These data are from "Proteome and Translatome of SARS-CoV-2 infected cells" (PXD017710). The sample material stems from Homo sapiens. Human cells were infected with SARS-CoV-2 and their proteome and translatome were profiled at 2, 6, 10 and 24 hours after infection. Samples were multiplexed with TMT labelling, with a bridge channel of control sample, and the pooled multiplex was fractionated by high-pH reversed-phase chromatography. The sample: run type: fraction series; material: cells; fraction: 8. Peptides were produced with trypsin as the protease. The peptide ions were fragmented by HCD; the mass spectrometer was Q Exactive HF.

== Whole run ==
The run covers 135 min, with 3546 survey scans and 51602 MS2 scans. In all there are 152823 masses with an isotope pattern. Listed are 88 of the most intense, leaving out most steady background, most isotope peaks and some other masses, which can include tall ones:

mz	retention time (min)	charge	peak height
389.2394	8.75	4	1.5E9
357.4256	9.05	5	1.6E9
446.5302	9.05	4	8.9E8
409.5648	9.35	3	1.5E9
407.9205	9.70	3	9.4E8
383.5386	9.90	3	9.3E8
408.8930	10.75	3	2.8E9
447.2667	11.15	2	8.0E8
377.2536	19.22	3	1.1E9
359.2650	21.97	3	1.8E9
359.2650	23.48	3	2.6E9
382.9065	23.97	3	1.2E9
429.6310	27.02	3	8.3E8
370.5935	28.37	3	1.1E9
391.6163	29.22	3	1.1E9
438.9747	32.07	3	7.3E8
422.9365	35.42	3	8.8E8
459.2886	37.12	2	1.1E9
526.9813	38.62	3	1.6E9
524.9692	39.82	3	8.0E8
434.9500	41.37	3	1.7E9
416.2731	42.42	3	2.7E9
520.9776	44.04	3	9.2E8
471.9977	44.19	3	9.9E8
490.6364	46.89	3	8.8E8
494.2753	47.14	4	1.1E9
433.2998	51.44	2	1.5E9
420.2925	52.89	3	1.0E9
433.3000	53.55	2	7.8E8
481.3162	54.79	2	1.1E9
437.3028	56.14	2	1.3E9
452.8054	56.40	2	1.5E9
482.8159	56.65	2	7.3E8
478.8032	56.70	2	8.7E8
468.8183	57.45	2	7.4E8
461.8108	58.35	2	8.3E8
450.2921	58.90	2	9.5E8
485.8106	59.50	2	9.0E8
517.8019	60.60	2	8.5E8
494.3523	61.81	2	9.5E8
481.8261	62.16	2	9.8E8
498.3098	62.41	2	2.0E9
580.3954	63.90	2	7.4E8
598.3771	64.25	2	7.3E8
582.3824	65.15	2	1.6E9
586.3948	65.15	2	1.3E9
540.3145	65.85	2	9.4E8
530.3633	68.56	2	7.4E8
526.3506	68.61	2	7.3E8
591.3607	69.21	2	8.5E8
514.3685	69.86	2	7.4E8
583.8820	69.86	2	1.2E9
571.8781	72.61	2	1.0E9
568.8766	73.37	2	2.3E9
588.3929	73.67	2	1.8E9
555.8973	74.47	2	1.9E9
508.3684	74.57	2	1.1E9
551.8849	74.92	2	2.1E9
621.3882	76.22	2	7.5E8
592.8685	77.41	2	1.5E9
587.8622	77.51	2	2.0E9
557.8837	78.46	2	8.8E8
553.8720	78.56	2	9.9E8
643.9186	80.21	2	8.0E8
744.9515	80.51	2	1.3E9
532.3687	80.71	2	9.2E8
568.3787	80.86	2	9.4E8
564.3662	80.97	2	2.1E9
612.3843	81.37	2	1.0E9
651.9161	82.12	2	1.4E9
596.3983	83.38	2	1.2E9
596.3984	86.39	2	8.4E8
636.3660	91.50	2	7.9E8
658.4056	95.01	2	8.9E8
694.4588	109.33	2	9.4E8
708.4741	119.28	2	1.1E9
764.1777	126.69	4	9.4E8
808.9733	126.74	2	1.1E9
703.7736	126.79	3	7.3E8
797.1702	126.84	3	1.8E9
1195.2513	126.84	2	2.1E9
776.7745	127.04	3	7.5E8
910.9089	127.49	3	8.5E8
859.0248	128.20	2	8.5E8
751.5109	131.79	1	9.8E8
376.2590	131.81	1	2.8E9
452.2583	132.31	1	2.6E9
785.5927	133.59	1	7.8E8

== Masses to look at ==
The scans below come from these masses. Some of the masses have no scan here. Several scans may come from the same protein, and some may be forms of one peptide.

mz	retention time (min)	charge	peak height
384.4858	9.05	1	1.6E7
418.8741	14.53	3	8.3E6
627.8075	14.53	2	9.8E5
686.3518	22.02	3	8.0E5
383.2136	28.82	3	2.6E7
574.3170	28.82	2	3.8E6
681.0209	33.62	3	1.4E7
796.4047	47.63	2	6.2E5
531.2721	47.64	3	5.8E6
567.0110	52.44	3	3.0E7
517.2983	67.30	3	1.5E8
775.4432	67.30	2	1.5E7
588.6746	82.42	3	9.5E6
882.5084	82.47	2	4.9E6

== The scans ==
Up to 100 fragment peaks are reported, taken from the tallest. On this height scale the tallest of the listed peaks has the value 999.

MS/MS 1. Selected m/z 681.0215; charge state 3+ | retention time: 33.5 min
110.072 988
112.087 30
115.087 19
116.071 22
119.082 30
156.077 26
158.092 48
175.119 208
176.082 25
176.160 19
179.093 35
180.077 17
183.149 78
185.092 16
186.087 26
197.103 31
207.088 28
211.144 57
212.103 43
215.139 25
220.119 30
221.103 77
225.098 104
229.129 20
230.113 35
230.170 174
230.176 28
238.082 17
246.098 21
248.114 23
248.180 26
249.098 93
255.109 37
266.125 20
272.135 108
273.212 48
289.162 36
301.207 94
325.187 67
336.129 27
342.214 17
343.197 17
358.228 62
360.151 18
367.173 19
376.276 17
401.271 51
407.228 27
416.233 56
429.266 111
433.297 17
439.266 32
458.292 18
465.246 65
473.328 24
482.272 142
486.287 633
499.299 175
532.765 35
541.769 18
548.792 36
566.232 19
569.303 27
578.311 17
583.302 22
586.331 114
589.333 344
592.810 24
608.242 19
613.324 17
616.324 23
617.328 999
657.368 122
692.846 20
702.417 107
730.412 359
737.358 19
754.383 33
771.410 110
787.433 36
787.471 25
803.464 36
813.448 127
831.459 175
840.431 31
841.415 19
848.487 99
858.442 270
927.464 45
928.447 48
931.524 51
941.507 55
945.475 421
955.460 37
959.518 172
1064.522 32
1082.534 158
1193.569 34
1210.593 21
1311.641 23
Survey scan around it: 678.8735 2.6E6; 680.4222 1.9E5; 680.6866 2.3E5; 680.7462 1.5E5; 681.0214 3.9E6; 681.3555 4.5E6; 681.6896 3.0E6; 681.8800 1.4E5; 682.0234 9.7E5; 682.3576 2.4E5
Best match: [+229.1629]-AGAGMITQHSSNASPINR (confident, 99%)
Source protein: SAFB-like transcription modulator (SLTM, Q9NWH9)
Identified fragments: 175.119 is y1+; 289.162 is y2+; 499.299 is y4+; 586.331 is y5+; 657.368 is y6+; 771.410 is y7+; 858.442 is y8+; 945.475 is y9+; 1082.534 is y10+; 541.769 is y10++; 1210.593 is y11+; 1311.641 is y12+; 301.207 is b1+; 358.228 is b2+; 429.266 is b3+; 486.287 is b4+; 617.328 is b5+; 730.412 is b6+; 831.459 is b7+; 959.518 is b8+; 548.792 is b9++; 692.846 is b12++; 158.092 is y1-NH3+; 272.135 is y2-NH3+; 482.272 is y4-NH3+; 569.303 is y5-NH3+; 754.383 is y7-NH3+; 840.431 is y8-H2O+; 841.415 is y8-NH3+; 927.464 is y9-H2O+; 928.447 is y9-NH3+; 1064.522 is y10-H2O+; 532.765 is y10-H2O++; 1193.569 is y11-NH3+; 813.448 is b7-H2O+; 941.507 is b8-H2O+; 583.302 is b10-H2O++; 273.212 is a1+; 401.271 is a3+; 458.292 is a4+; 589.333 is a5+; 702.417 is a6+; 803.464 is a7+; 931.524 is a8+; 183.149 is PI-CO internal; 185.092 is SP internal; 186.087 is NA internal; 197.103 is HS-CO internal; 207.088 is HS-H2O internal; 211.144 is PI internal; 212.103 is TQ-H2O internal; 215.139 is IT internal; 225.098 is HS internal; 230.113 is TQ internal; 266.125 is QH internal; 325.187 is PIN internal; 343.197 is ITQ internal; 360.151 is SSNA internal; 367.173 is TQH internal; 110.072 is immonium H; 112.087 is immonium R-NH3; 230.170 is tag ion

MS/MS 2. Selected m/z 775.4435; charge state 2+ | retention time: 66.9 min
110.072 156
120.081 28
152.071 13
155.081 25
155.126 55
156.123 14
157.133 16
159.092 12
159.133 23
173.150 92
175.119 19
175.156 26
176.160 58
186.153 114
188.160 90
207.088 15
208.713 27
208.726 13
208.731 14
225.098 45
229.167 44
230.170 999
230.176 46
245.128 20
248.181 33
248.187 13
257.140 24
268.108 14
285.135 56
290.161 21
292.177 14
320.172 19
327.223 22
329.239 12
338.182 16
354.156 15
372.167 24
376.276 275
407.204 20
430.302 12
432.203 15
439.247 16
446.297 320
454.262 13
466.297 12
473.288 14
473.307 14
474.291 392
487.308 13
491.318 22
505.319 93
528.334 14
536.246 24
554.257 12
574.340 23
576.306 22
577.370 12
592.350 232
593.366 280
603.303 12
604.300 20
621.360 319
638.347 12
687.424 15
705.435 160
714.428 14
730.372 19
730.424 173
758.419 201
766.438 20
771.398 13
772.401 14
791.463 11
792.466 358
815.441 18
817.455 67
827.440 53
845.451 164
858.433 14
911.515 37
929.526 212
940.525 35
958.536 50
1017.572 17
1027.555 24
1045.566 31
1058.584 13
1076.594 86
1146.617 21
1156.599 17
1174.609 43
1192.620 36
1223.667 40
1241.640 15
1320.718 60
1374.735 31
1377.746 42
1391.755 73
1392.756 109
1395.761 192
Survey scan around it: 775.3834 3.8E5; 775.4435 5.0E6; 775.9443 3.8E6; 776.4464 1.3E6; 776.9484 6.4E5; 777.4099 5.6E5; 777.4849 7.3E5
Best match: [+229.1629]-PFFHSLSEK[+229.1629] (confident, 99%)
Source protein: Thioredoxin (TXN, P10599)
Identified fragments: 376.276 is y1+; 505.319 is y2+; 592.350 is y3+; 705.435 is y4+; 792.466 is y5+; 929.526 is y6+; 1076.594 is y7+; 1223.667 is y8+; 327.223 is b1+; 474.291 is b2+; 621.360 is b3+; 758.419 is b4+; 845.451 is b5+; 958.536 is b6+; 1045.566 is b7+; 1174.609 is b8+; 487.308 is y2-H2O+; 574.340 is y3-H2O+; 687.424 is y4-H2O+; 911.515 is y6-H2O+; 1058.584 is y7-H2O+; 827.440 is b5-H2O+; 940.525 is b6-H2O+; 1027.555 is b7-H2O+; 1156.599 is b8-H2O+; 446.297 is a2+; 593.366 is a3+; 730.424 is a4+; 817.455 is a5+; 1017.572 is a7+; 1146.617 is a8+; 766.438 is precursor-H2O++; 207.088 is HS-H2O internal; 225.098 is HS internal; 257.140 is FH-CO internal; 285.135 is FH internal; 320.172 is HSL-H2O internal; 338.182 is HSL internal; 354.156 is FHS-H2O internal; 372.167 is FHS internal; 432.203 is FFH internal; 110.072 is immonium H; 120.081 is immonium F; 230.170 is tag ion

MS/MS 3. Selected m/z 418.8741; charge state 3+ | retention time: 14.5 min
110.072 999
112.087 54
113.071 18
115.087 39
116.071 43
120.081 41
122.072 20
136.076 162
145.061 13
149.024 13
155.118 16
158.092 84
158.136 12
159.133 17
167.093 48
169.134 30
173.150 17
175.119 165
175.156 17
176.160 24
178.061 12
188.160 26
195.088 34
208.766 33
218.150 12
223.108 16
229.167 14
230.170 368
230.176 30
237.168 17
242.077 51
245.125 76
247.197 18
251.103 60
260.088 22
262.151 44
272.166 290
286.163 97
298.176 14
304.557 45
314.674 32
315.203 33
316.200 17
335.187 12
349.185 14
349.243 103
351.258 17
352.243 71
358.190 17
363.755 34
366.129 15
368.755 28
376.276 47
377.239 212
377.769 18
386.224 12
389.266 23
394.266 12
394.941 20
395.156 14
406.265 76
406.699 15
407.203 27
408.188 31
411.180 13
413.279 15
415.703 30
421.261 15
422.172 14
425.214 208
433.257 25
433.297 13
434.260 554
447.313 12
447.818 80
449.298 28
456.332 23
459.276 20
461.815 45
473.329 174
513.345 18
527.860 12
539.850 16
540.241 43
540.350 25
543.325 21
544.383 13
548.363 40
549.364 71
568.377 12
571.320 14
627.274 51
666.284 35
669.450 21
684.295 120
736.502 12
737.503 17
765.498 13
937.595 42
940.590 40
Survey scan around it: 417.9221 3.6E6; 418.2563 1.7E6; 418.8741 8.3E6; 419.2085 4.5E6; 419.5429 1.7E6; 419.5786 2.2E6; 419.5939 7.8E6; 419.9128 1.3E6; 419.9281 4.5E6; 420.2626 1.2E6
Best match: [+229.1629]-FGHGSDYSR (confident, 99%)
Source protein: SAFB-like transcription modulator (SLTM, Q9NWH9)
Identified fragments: 175.119 is y1+; 262.151 is y2+; 425.214 is y3+; 540.241 is y4+; 627.274 is y5+; 684.295 is y6+; 411.180 is y7++; 377.239 is b1+; 434.260 is b2+; 571.320 is b3+; 286.163 is b3++; 314.674 is b4++; 358.190 is b5++; 415.703 is b6++; 158.092 is y1-NH3+; 245.125 is y2-NH3+; 407.203 is y3-H2O+; 408.188 is y3-NH3+; 666.284 is y6-H2O+; 349.185 is b5-H2O++; 406.699 is b6-H2O++; 349.243 is a1+; 406.265 is a2+; 543.325 is a3+; 145.061 is GS internal; 167.093 is GH-CO internal; 195.088 is GH internal; 223.108 is YS-CO internal; 242.077 is GSD-H2O internal; 251.103 is YS internal; 260.088 is GSD internal; 366.129 is SDY internal; 110.072 is immonium H; 112.087 is immonium R-NH3; 120.081 is immonium F; 136.076 is immonium Y; 230.170 is tag ion

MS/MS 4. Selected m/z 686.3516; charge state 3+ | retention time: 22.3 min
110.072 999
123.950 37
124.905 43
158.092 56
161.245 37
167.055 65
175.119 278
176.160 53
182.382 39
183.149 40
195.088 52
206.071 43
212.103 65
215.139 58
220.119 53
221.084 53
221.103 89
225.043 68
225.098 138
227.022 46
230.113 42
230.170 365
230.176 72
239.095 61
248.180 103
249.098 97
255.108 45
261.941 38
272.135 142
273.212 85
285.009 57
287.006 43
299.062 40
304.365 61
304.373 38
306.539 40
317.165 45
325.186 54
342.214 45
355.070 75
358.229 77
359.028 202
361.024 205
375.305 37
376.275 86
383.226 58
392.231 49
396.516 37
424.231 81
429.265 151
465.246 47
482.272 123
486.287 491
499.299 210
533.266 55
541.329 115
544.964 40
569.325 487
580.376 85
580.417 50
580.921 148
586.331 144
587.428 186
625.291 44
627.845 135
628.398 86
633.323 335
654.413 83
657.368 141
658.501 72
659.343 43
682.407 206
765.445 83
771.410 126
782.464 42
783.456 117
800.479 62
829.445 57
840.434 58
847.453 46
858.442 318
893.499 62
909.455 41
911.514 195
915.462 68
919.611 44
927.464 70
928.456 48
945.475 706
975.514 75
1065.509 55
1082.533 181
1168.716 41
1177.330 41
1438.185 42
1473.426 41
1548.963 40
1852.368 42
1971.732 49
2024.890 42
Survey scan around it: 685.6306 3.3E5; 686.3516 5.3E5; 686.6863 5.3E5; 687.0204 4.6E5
Compared with scan 1, this peptide measures about 15.99 Da heavier. Shared peaks include scan 1's y1+, y4+, y5+, y6+, y7+, y8+, y9+ and y10+. Shifted by that mass: scan 1's b5+ to 633.323, b7+ to 847.453, b8+ to 975.514.
Best match: [+229.1629]-AGAGM[+15.9949]ITQHSSNASPINR (confident, 99%)
Source protein: SAFB-like transcription modulator (SLTM, Q9NWH9)
Identified fragments: 175.119 is y1+; 499.299 is y4+; 586.331 is y5+; 657.368 is y6+; 771.410 is y7+; 858.442 is y8+; 945.475 is y9+; 1082.533 is y10+; 358.229 is b2+; 429.265 is b3+; 486.287 is b4+; 633.323 is b5+; 847.453 is b7+; 975.514 is b8+; 158.092 is y1-NH3+; 272.135 is y2-NH3+; 482.272 is y4-NH3+; 840.434 is y8-H2O+; 927.464 is y9-H2O+; 928.456 is y9-NH3+; 1065.509 is y10-NH3+; 569.325 is b5-CH4SO+; 682.407 is b6-CH4SO+; 783.456 is b7-CH4SO+; 829.445 is b7-H2O+; 911.514 is b8-CH4SO+; 273.212 is a1+; 212.103 is TQ-H2O internal; 215.139 is IT internal; 225.098 is HS internal; 230.113 is TQ internal; 325.186 is PIN internal; 110.072 is immonium H; 230.170 is tag ion

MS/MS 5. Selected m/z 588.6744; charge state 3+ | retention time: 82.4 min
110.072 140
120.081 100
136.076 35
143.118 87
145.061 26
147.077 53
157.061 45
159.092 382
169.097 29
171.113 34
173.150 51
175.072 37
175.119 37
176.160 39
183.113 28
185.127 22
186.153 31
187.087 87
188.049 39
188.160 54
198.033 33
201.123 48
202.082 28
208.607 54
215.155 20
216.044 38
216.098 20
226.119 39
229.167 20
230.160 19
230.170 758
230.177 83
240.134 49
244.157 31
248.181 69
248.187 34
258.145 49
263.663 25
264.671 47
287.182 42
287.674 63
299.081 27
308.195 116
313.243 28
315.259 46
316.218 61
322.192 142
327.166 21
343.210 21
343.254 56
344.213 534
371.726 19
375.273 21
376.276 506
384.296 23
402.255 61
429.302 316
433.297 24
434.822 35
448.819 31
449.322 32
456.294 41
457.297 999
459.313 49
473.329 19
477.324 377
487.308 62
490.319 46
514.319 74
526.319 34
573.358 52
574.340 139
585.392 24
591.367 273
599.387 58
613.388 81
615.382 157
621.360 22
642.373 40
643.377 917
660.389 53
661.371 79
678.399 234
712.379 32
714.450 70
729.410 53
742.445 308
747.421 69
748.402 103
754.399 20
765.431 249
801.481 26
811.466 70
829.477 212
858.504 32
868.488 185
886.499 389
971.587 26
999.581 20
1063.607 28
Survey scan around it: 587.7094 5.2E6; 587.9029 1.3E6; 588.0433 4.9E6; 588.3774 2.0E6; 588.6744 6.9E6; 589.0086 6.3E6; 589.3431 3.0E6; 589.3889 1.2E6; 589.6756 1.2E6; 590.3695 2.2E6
Best match: [+229.1629]-NIWVSGLSSNTK[+229.1629] (confident, 99%)
Source protein: SAFB-like transcription modulator (SLTM, Q9NWH9)
Identified fragments: 376.276 is y1+; 477.324 is y2+; 591.367 is y3+; 678.399 is y4+; 765.431 is y5+; 344.213 is b1+; 457.297 is b2+; 643.377 is b3+; 742.445 is b4+; 829.477 is b5+; 886.499 is b6+; 999.581 is b7+; 459.313 is y2-H2O+; 230.160 is y2-H2O++; 573.358 is y3-H2O+; 574.340 is y3-NH3+; 287.182 is y3-H2O++; 287.674 is y3-NH3++; 660.389 is y4-H2O+; 661.371 is y4-NH3+; 747.421 is y5-H2O+; 748.402 is y5-NH3+; 811.466 is b5-H2O+; 868.488 is b6-H2O+; 316.218 is a1+; 429.302 is a2+; 615.382 is a3+; 714.450 is a4+; 801.481 is a5+; 858.504 is a6+; 971.587 is a7+; 143.118 is GL-CO internal; 145.061 is SG internal; 147.077 is SS-CO internal; 157.061 is SS-H2O internal; 171.113 is GL internal; 175.072 is SS internal; 183.113 is LS-H2O internal; 201.123 is LS internal; 202.082 is SN internal; 216.098 is NT internal; 240.134 is SGL-H2O internal; 258.145 is SGL internal; 159.092 is immonium W; 230.170 is tag ion

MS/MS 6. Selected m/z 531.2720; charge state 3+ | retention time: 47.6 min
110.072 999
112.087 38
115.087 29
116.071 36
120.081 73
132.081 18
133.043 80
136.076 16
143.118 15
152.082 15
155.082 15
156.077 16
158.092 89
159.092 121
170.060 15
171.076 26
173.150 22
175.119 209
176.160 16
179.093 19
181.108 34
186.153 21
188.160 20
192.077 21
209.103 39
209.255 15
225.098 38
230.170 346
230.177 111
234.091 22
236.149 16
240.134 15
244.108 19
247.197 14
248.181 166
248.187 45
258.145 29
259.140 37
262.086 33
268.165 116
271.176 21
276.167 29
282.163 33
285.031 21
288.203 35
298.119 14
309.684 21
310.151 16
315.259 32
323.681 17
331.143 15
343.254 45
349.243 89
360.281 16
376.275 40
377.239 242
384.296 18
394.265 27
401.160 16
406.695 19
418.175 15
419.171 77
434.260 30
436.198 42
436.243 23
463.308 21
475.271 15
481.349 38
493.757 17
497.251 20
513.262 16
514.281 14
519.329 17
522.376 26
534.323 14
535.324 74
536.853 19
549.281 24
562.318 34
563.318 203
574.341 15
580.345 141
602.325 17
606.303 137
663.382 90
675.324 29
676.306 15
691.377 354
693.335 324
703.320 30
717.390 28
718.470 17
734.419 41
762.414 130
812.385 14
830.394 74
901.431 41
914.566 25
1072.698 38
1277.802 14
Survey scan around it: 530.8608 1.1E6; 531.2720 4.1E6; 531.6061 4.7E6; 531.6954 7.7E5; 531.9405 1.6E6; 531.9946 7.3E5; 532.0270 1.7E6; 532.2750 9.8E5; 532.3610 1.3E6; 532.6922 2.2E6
Best match: [+229.1629]-FWQAHSGIC[+57.0215]TR (confident, 99%)
Source protein: Target of rapamycin complex subunit LST8 (MLST8, Q9BVC4)
Identified fragments: 175.119 is y1+; 276.167 is y2+; 436.198 is y3+; 549.281 is y4+; 606.303 is y5+; 693.335 is y6+; 830.394 is y7+; 901.431 is y8+; 377.239 is b1+; 563.318 is b2+; 691.377 is b3+; 762.414 is b4+; 493.757 is b6++; 158.092 is y1-NH3+; 259.140 is y2-NH3+; 419.171 is y3-NH3+; 675.324 is y6-H2O+; 676.306 is y6-NH3+; 812.385 is y7-H2O+; 406.695 is y7-H2O++; 513.262 is b7-H2O++; 349.243 is a1+; 535.324 is a2+; 663.382 is a3+; 734.419 is a4+; 181.108 is AH-CO internal; 209.103 is AH internal; 225.098 is HS internal; 234.091 is C[+57.0215]T-CO internal; 240.134 is SGI-H2O internal; 258.145 is SGI internal; 262.086 is C[+57.0215]T internal; 331.143 is GIC[+57.0215] internal; 418.175 is SGIC[+57.0215] internal; 110.072 is immonium H; 112.087 is immonium R-NH3; 120.081 is immonium F; 133.043 is immonium C(cam); 159.092 is immonium W; 230.170 is tag ion

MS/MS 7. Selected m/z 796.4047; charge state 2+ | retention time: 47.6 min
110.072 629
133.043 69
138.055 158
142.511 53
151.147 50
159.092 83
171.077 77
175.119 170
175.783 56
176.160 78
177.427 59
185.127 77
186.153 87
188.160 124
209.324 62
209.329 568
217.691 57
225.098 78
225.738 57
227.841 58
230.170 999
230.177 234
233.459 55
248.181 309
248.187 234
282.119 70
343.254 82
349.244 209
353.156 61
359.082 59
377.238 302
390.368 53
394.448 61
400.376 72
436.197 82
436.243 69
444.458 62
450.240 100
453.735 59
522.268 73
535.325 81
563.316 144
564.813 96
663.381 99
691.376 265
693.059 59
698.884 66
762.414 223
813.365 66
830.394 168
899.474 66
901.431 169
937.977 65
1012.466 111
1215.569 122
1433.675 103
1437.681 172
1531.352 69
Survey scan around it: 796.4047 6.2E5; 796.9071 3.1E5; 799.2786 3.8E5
Same neutral mass as scan 6, in a different charge state and at about the same time. The peaks in common include scan 6's b1+, b2+, b3+, b4+, y1+, y3+, y7+ and y8+.
Best match: [+229.1629]-FWQAHSGIC[+57.0215]TR (confident, 99%)
Source protein: Target of rapamycin complex subunit LST8 (MLST8, Q9BVC4)
Identified fragments: 175.119 is y1+; 436.197 is y3+; 830.394 is y7+; 901.431 is y8+; 1215.569 is y10+; 377.238 is b1+; 563.316 is b2+; 691.376 is b3+; 762.414 is b4+; 899.474 is b5+; 450.240 is b5++; 522.268 is b7++; 813.365 is y7-NH3+; 1012.466 is y9-NH3+; 349.244 is a1+; 535.325 is a2+; 663.381 is a3+; 282.119 is HSG internal; 353.156 is AHSG internal; 110.072 is immonium H; 133.043 is immonium C(cam); 159.092 is immonium W; 230.170 is tag ion

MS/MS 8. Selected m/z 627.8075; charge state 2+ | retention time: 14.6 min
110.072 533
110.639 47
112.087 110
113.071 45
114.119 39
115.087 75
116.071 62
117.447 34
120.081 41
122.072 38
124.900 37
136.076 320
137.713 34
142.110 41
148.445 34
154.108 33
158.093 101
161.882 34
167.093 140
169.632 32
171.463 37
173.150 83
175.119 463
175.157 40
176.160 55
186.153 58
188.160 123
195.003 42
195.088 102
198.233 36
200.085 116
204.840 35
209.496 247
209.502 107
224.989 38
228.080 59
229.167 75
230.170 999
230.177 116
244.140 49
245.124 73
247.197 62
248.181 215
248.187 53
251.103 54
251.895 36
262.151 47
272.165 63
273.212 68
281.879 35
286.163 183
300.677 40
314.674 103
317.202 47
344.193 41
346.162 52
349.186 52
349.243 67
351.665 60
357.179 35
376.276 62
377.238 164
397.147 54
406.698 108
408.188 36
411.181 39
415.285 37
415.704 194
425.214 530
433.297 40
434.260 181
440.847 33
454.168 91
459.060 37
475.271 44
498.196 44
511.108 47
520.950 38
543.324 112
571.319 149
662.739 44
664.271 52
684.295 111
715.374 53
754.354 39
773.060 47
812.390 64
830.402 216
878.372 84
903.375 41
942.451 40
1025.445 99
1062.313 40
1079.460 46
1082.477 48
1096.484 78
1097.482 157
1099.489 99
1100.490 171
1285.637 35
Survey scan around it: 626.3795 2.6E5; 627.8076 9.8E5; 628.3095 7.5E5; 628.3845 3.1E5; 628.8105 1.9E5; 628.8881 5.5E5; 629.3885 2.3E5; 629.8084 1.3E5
Same neutral mass as scan 3, at another charge and at about the same time. Recurring here: that scan's b3+, b4++, b6++, y1+, y2+, y3+, y6+ and y7++.
Best match: [+229.1629]-FGHGSDYSR (confident, 99%)
Source protein: SAFB-like transcription modulator (SLTM, Q9NWH9)
Identified fragments: 175.119 is y1+; 262.151 is y2+; 425.214 is y3+; 684.295 is y6+; 411.181 is y7++; 878.372 is y8+; 377.238 is b1+; 434.260 is b2+; 571.319 is b3+; 314.674 is b4++; 715.374 is b5+; 830.402 is b6+; 415.704 is b6++; 158.093 is y1-NH3+; 244.140 is y2-H2O+; 245.124 is y2-NH3+; 408.188 is y3-NH3+; 349.186 is b5-H2O++; 812.390 is b6-H2O+; 406.698 is b6-H2O++; 349.243 is a1+; 543.324 is a3+; 167.093 is GH-CO internal; 195.088 is GH internal; 251.103 is YS internal; 397.147 is HGSD internal; 110.072 is immonium H; 112.087 is immonium R-NH3; 120.081 is immonium F; 136.076 is immonium Y; 230.170 is tag ion

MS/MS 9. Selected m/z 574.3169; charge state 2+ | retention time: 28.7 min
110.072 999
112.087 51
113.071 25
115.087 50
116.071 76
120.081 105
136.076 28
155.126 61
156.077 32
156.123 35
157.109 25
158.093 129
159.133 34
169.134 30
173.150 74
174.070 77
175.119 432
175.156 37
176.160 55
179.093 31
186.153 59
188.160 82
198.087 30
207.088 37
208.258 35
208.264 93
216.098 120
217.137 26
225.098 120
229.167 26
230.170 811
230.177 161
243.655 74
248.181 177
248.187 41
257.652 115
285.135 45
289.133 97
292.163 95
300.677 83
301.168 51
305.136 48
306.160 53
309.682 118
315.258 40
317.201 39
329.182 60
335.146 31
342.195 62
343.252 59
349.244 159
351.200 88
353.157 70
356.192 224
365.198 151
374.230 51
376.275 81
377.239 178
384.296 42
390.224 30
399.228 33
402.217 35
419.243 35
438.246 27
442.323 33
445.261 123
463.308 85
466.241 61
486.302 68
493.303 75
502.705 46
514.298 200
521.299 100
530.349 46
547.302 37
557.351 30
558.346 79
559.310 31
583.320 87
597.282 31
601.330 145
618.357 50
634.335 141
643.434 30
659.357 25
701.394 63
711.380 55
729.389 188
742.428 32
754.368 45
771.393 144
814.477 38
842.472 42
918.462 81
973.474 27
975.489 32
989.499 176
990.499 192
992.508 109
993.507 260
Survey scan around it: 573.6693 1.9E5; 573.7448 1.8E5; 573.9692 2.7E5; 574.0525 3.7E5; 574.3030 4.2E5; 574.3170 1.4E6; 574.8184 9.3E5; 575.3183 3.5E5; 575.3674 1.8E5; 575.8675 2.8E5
Best match: [+229.1629]-FHSQLMR (confident, 99%)
Source protein: Signal recognition particle 9 kDa protein (SRP9, P49458)
Identified fragments: 175.119 is y1+; 306.160 is y2+; 419.243 is y3+; 547.302 is y4+; 634.335 is y5+; 771.393 is y6+; 377.239 is b1+; 514.298 is b2+; 601.330 is b3+; 729.389 is b4+; 365.198 is b4++; 842.472 is b5+; 157.109 is y1-H2O+; 158.093 is y1-NH3+; 289.133 is y2-NH3+; 402.217 is y3-NH3+; 754.368 is y6-NH3+; 583.320 is b3-H2O+; 711.380 is b4-H2O+; 356.192 is b4-H2O++; 349.244 is a1+; 486.302 is a2+; 701.394 is a4+; 814.477 is a5+; 329.182 is SQL internal; 335.146 is HSQ-H2O internal; 353.157 is HSQ internal; 466.241 is HSQL internal; 110.072 is immonium H; 112.087 is immonium R-NH3; 120.081 is immonium F; 230.170 is tag ion

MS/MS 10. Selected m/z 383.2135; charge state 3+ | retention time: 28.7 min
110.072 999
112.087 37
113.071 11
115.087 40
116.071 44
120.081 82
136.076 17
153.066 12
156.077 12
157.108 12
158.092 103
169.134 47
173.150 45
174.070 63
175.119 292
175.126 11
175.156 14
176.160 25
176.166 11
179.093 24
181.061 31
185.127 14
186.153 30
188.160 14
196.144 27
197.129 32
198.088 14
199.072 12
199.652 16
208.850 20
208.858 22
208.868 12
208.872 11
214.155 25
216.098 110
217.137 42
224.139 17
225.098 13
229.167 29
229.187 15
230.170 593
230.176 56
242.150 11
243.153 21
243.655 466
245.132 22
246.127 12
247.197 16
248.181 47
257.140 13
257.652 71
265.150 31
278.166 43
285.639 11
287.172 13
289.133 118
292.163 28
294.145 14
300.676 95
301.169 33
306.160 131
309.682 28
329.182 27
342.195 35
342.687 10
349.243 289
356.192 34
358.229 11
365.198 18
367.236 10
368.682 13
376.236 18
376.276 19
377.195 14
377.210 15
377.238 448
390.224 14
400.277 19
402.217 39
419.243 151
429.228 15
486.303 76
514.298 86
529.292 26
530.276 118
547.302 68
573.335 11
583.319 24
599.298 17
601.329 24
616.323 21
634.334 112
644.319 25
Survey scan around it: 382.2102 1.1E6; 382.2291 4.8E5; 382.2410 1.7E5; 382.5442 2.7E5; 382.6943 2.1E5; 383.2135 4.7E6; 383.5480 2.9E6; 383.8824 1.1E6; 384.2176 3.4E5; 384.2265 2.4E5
The same neutral mass as scan 9, at another charge and at about the same time. Recurring here: scan 9's b2+, b3+, b4++, y1+, y2+, y3+, y4+ and y5+.
Best match: [+229.1629]-FHSQLMR (confident, 99%)
Source protein: Signal recognition particle 9 kDa protein (SRP9, P49458)
Identified fragments: 175.119 is y1+; 306.160 is y2+; 419.243 is y3+; 547.302 is y4+; 634.334 is y5+; 377.238 is b1+; 514.298 is b2+; 257.652 is b2++; 601.329 is b3+; 301.169 is b3++; 365.198 is b4++; 157.108 is y1-H2O+; 158.092 is y1-NH3+; 289.133 is y2-NH3+; 402.217 is y3-NH3+; 529.292 is y4-H2O+; 530.276 is y4-NH3+; 616.323 is y5-H2O+; 377.195 is y6-H2O++; 583.319 is b3-H2O+; 292.163 is b3-H2O++; 356.192 is b4-H2O++; 349.243 is a1+; 486.303 is a2+; 573.335 is a3+; 377.210 is precursor-H2O+++; 198.088 is SQ-H2O internal; 214.155 is QL-CO internal; 216.098 is SQ internal; 217.137 is LM-CO internal; 225.098 is HS internal; 242.150 is QL internal; 245.132 is LM internal; 329.182 is SQL internal; 110.072 is immonium H; 112.087 is immonium R-NH3; 120.081 is immonium F; 230.170 is tag ion

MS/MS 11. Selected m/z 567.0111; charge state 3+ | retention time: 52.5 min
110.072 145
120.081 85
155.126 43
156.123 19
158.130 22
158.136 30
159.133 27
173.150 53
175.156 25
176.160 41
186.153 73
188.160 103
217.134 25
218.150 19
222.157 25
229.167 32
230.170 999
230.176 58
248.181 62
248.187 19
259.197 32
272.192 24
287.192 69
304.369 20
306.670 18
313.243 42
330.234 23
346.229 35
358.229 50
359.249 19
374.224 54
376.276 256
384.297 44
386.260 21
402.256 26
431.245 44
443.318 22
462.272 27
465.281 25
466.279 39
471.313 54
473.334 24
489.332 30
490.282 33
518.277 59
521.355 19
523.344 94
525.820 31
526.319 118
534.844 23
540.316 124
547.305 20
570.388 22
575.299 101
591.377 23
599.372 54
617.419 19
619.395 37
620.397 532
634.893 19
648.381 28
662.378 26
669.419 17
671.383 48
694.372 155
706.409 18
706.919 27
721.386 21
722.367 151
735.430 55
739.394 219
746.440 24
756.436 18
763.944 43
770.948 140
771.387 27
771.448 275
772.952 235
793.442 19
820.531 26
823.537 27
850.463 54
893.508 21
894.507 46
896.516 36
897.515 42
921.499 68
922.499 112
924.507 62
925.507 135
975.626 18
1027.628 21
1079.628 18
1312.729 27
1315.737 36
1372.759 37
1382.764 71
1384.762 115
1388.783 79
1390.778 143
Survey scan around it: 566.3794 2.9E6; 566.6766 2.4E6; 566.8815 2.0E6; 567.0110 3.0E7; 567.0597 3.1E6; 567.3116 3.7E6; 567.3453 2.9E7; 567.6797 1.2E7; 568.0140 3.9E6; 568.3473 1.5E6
Best match: [+229.1629]-GSGSGFK[+229.1629]PFK[+229.1629] (confident, 99%)
Source protein: SAFB-like transcription modulator (SLTM, Q9NWH9)
Identified fragments: 376.276 is y1+; 523.344 is y2+; 620.397 is y3+; 489.332 is y4++; 591.377 is y6++; 634.893 is y7++; 706.919 is y9++; 287.192 is b1+; 374.224 is b2+; 431.245 is b3+; 518.277 is b4+; 575.299 is b5+; 722.367 is b6+; 1079.628 is b7+; 540.316 is b7++; 662.378 is b9++; 359.249 is y1-NH3+; 259.197 is a1+; 346.229 is a2+; 490.282 is a4+; 547.305 is a5+; 694.372 is a6+; 120.081 is immonium F; 230.170 is tag ion

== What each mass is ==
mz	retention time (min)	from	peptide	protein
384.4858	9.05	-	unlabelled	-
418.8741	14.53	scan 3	[+229.1629]-FGHGSDYSR	SLTM
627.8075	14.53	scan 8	[+229.1629]-FGHGSDYSR	SLTM
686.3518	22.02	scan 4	[+229.1629]-AGAGM[+15.9949]ITQHSSNASPINR	SLTM
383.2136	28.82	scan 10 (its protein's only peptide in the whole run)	[+229.1629]-FHSQLMR	SRP9 (rests on one peptide)
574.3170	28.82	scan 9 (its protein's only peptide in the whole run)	[+229.1629]-FHSQLMR	SRP9 (rests on one peptide)
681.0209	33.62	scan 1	[+229.1629]-AGAGMITQHSSNASPINR	SLTM
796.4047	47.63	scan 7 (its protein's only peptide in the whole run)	[+229.1629]-FWQAHSGIC[+57.0215]TR	MLST8 (rests on one peptide)
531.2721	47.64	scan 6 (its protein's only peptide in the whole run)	[+229.1629]-FWQAHSGIC[+57.0215]TR	MLST8 (rests on one peptide)
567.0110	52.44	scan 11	[+229.1629]-GSGSGFK[+229.1629]PFK[+229.1629]	SLTM
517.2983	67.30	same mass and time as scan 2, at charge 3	[+229.1629]-PFFHSLSEK[+229.1629]	TXN
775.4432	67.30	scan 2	[+229.1629]-PFFHSLSEK[+229.1629]	TXN
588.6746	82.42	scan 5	[+229.1629]-NIWVSGLSSNTK[+229.1629]	SLTM
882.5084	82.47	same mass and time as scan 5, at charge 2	[+229.1629]-NIWVSGLSSNTK[+229.1629]	SLTM

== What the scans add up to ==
- Scans 1, 3, 4, 5, 8 and 11: 4 peptides of SAFB-like transcription modulator (SLTM, Q9NWH9). These scans cover residues 385-396, 755-763, 989-1006 and 1018-1027 of its 1034 residues.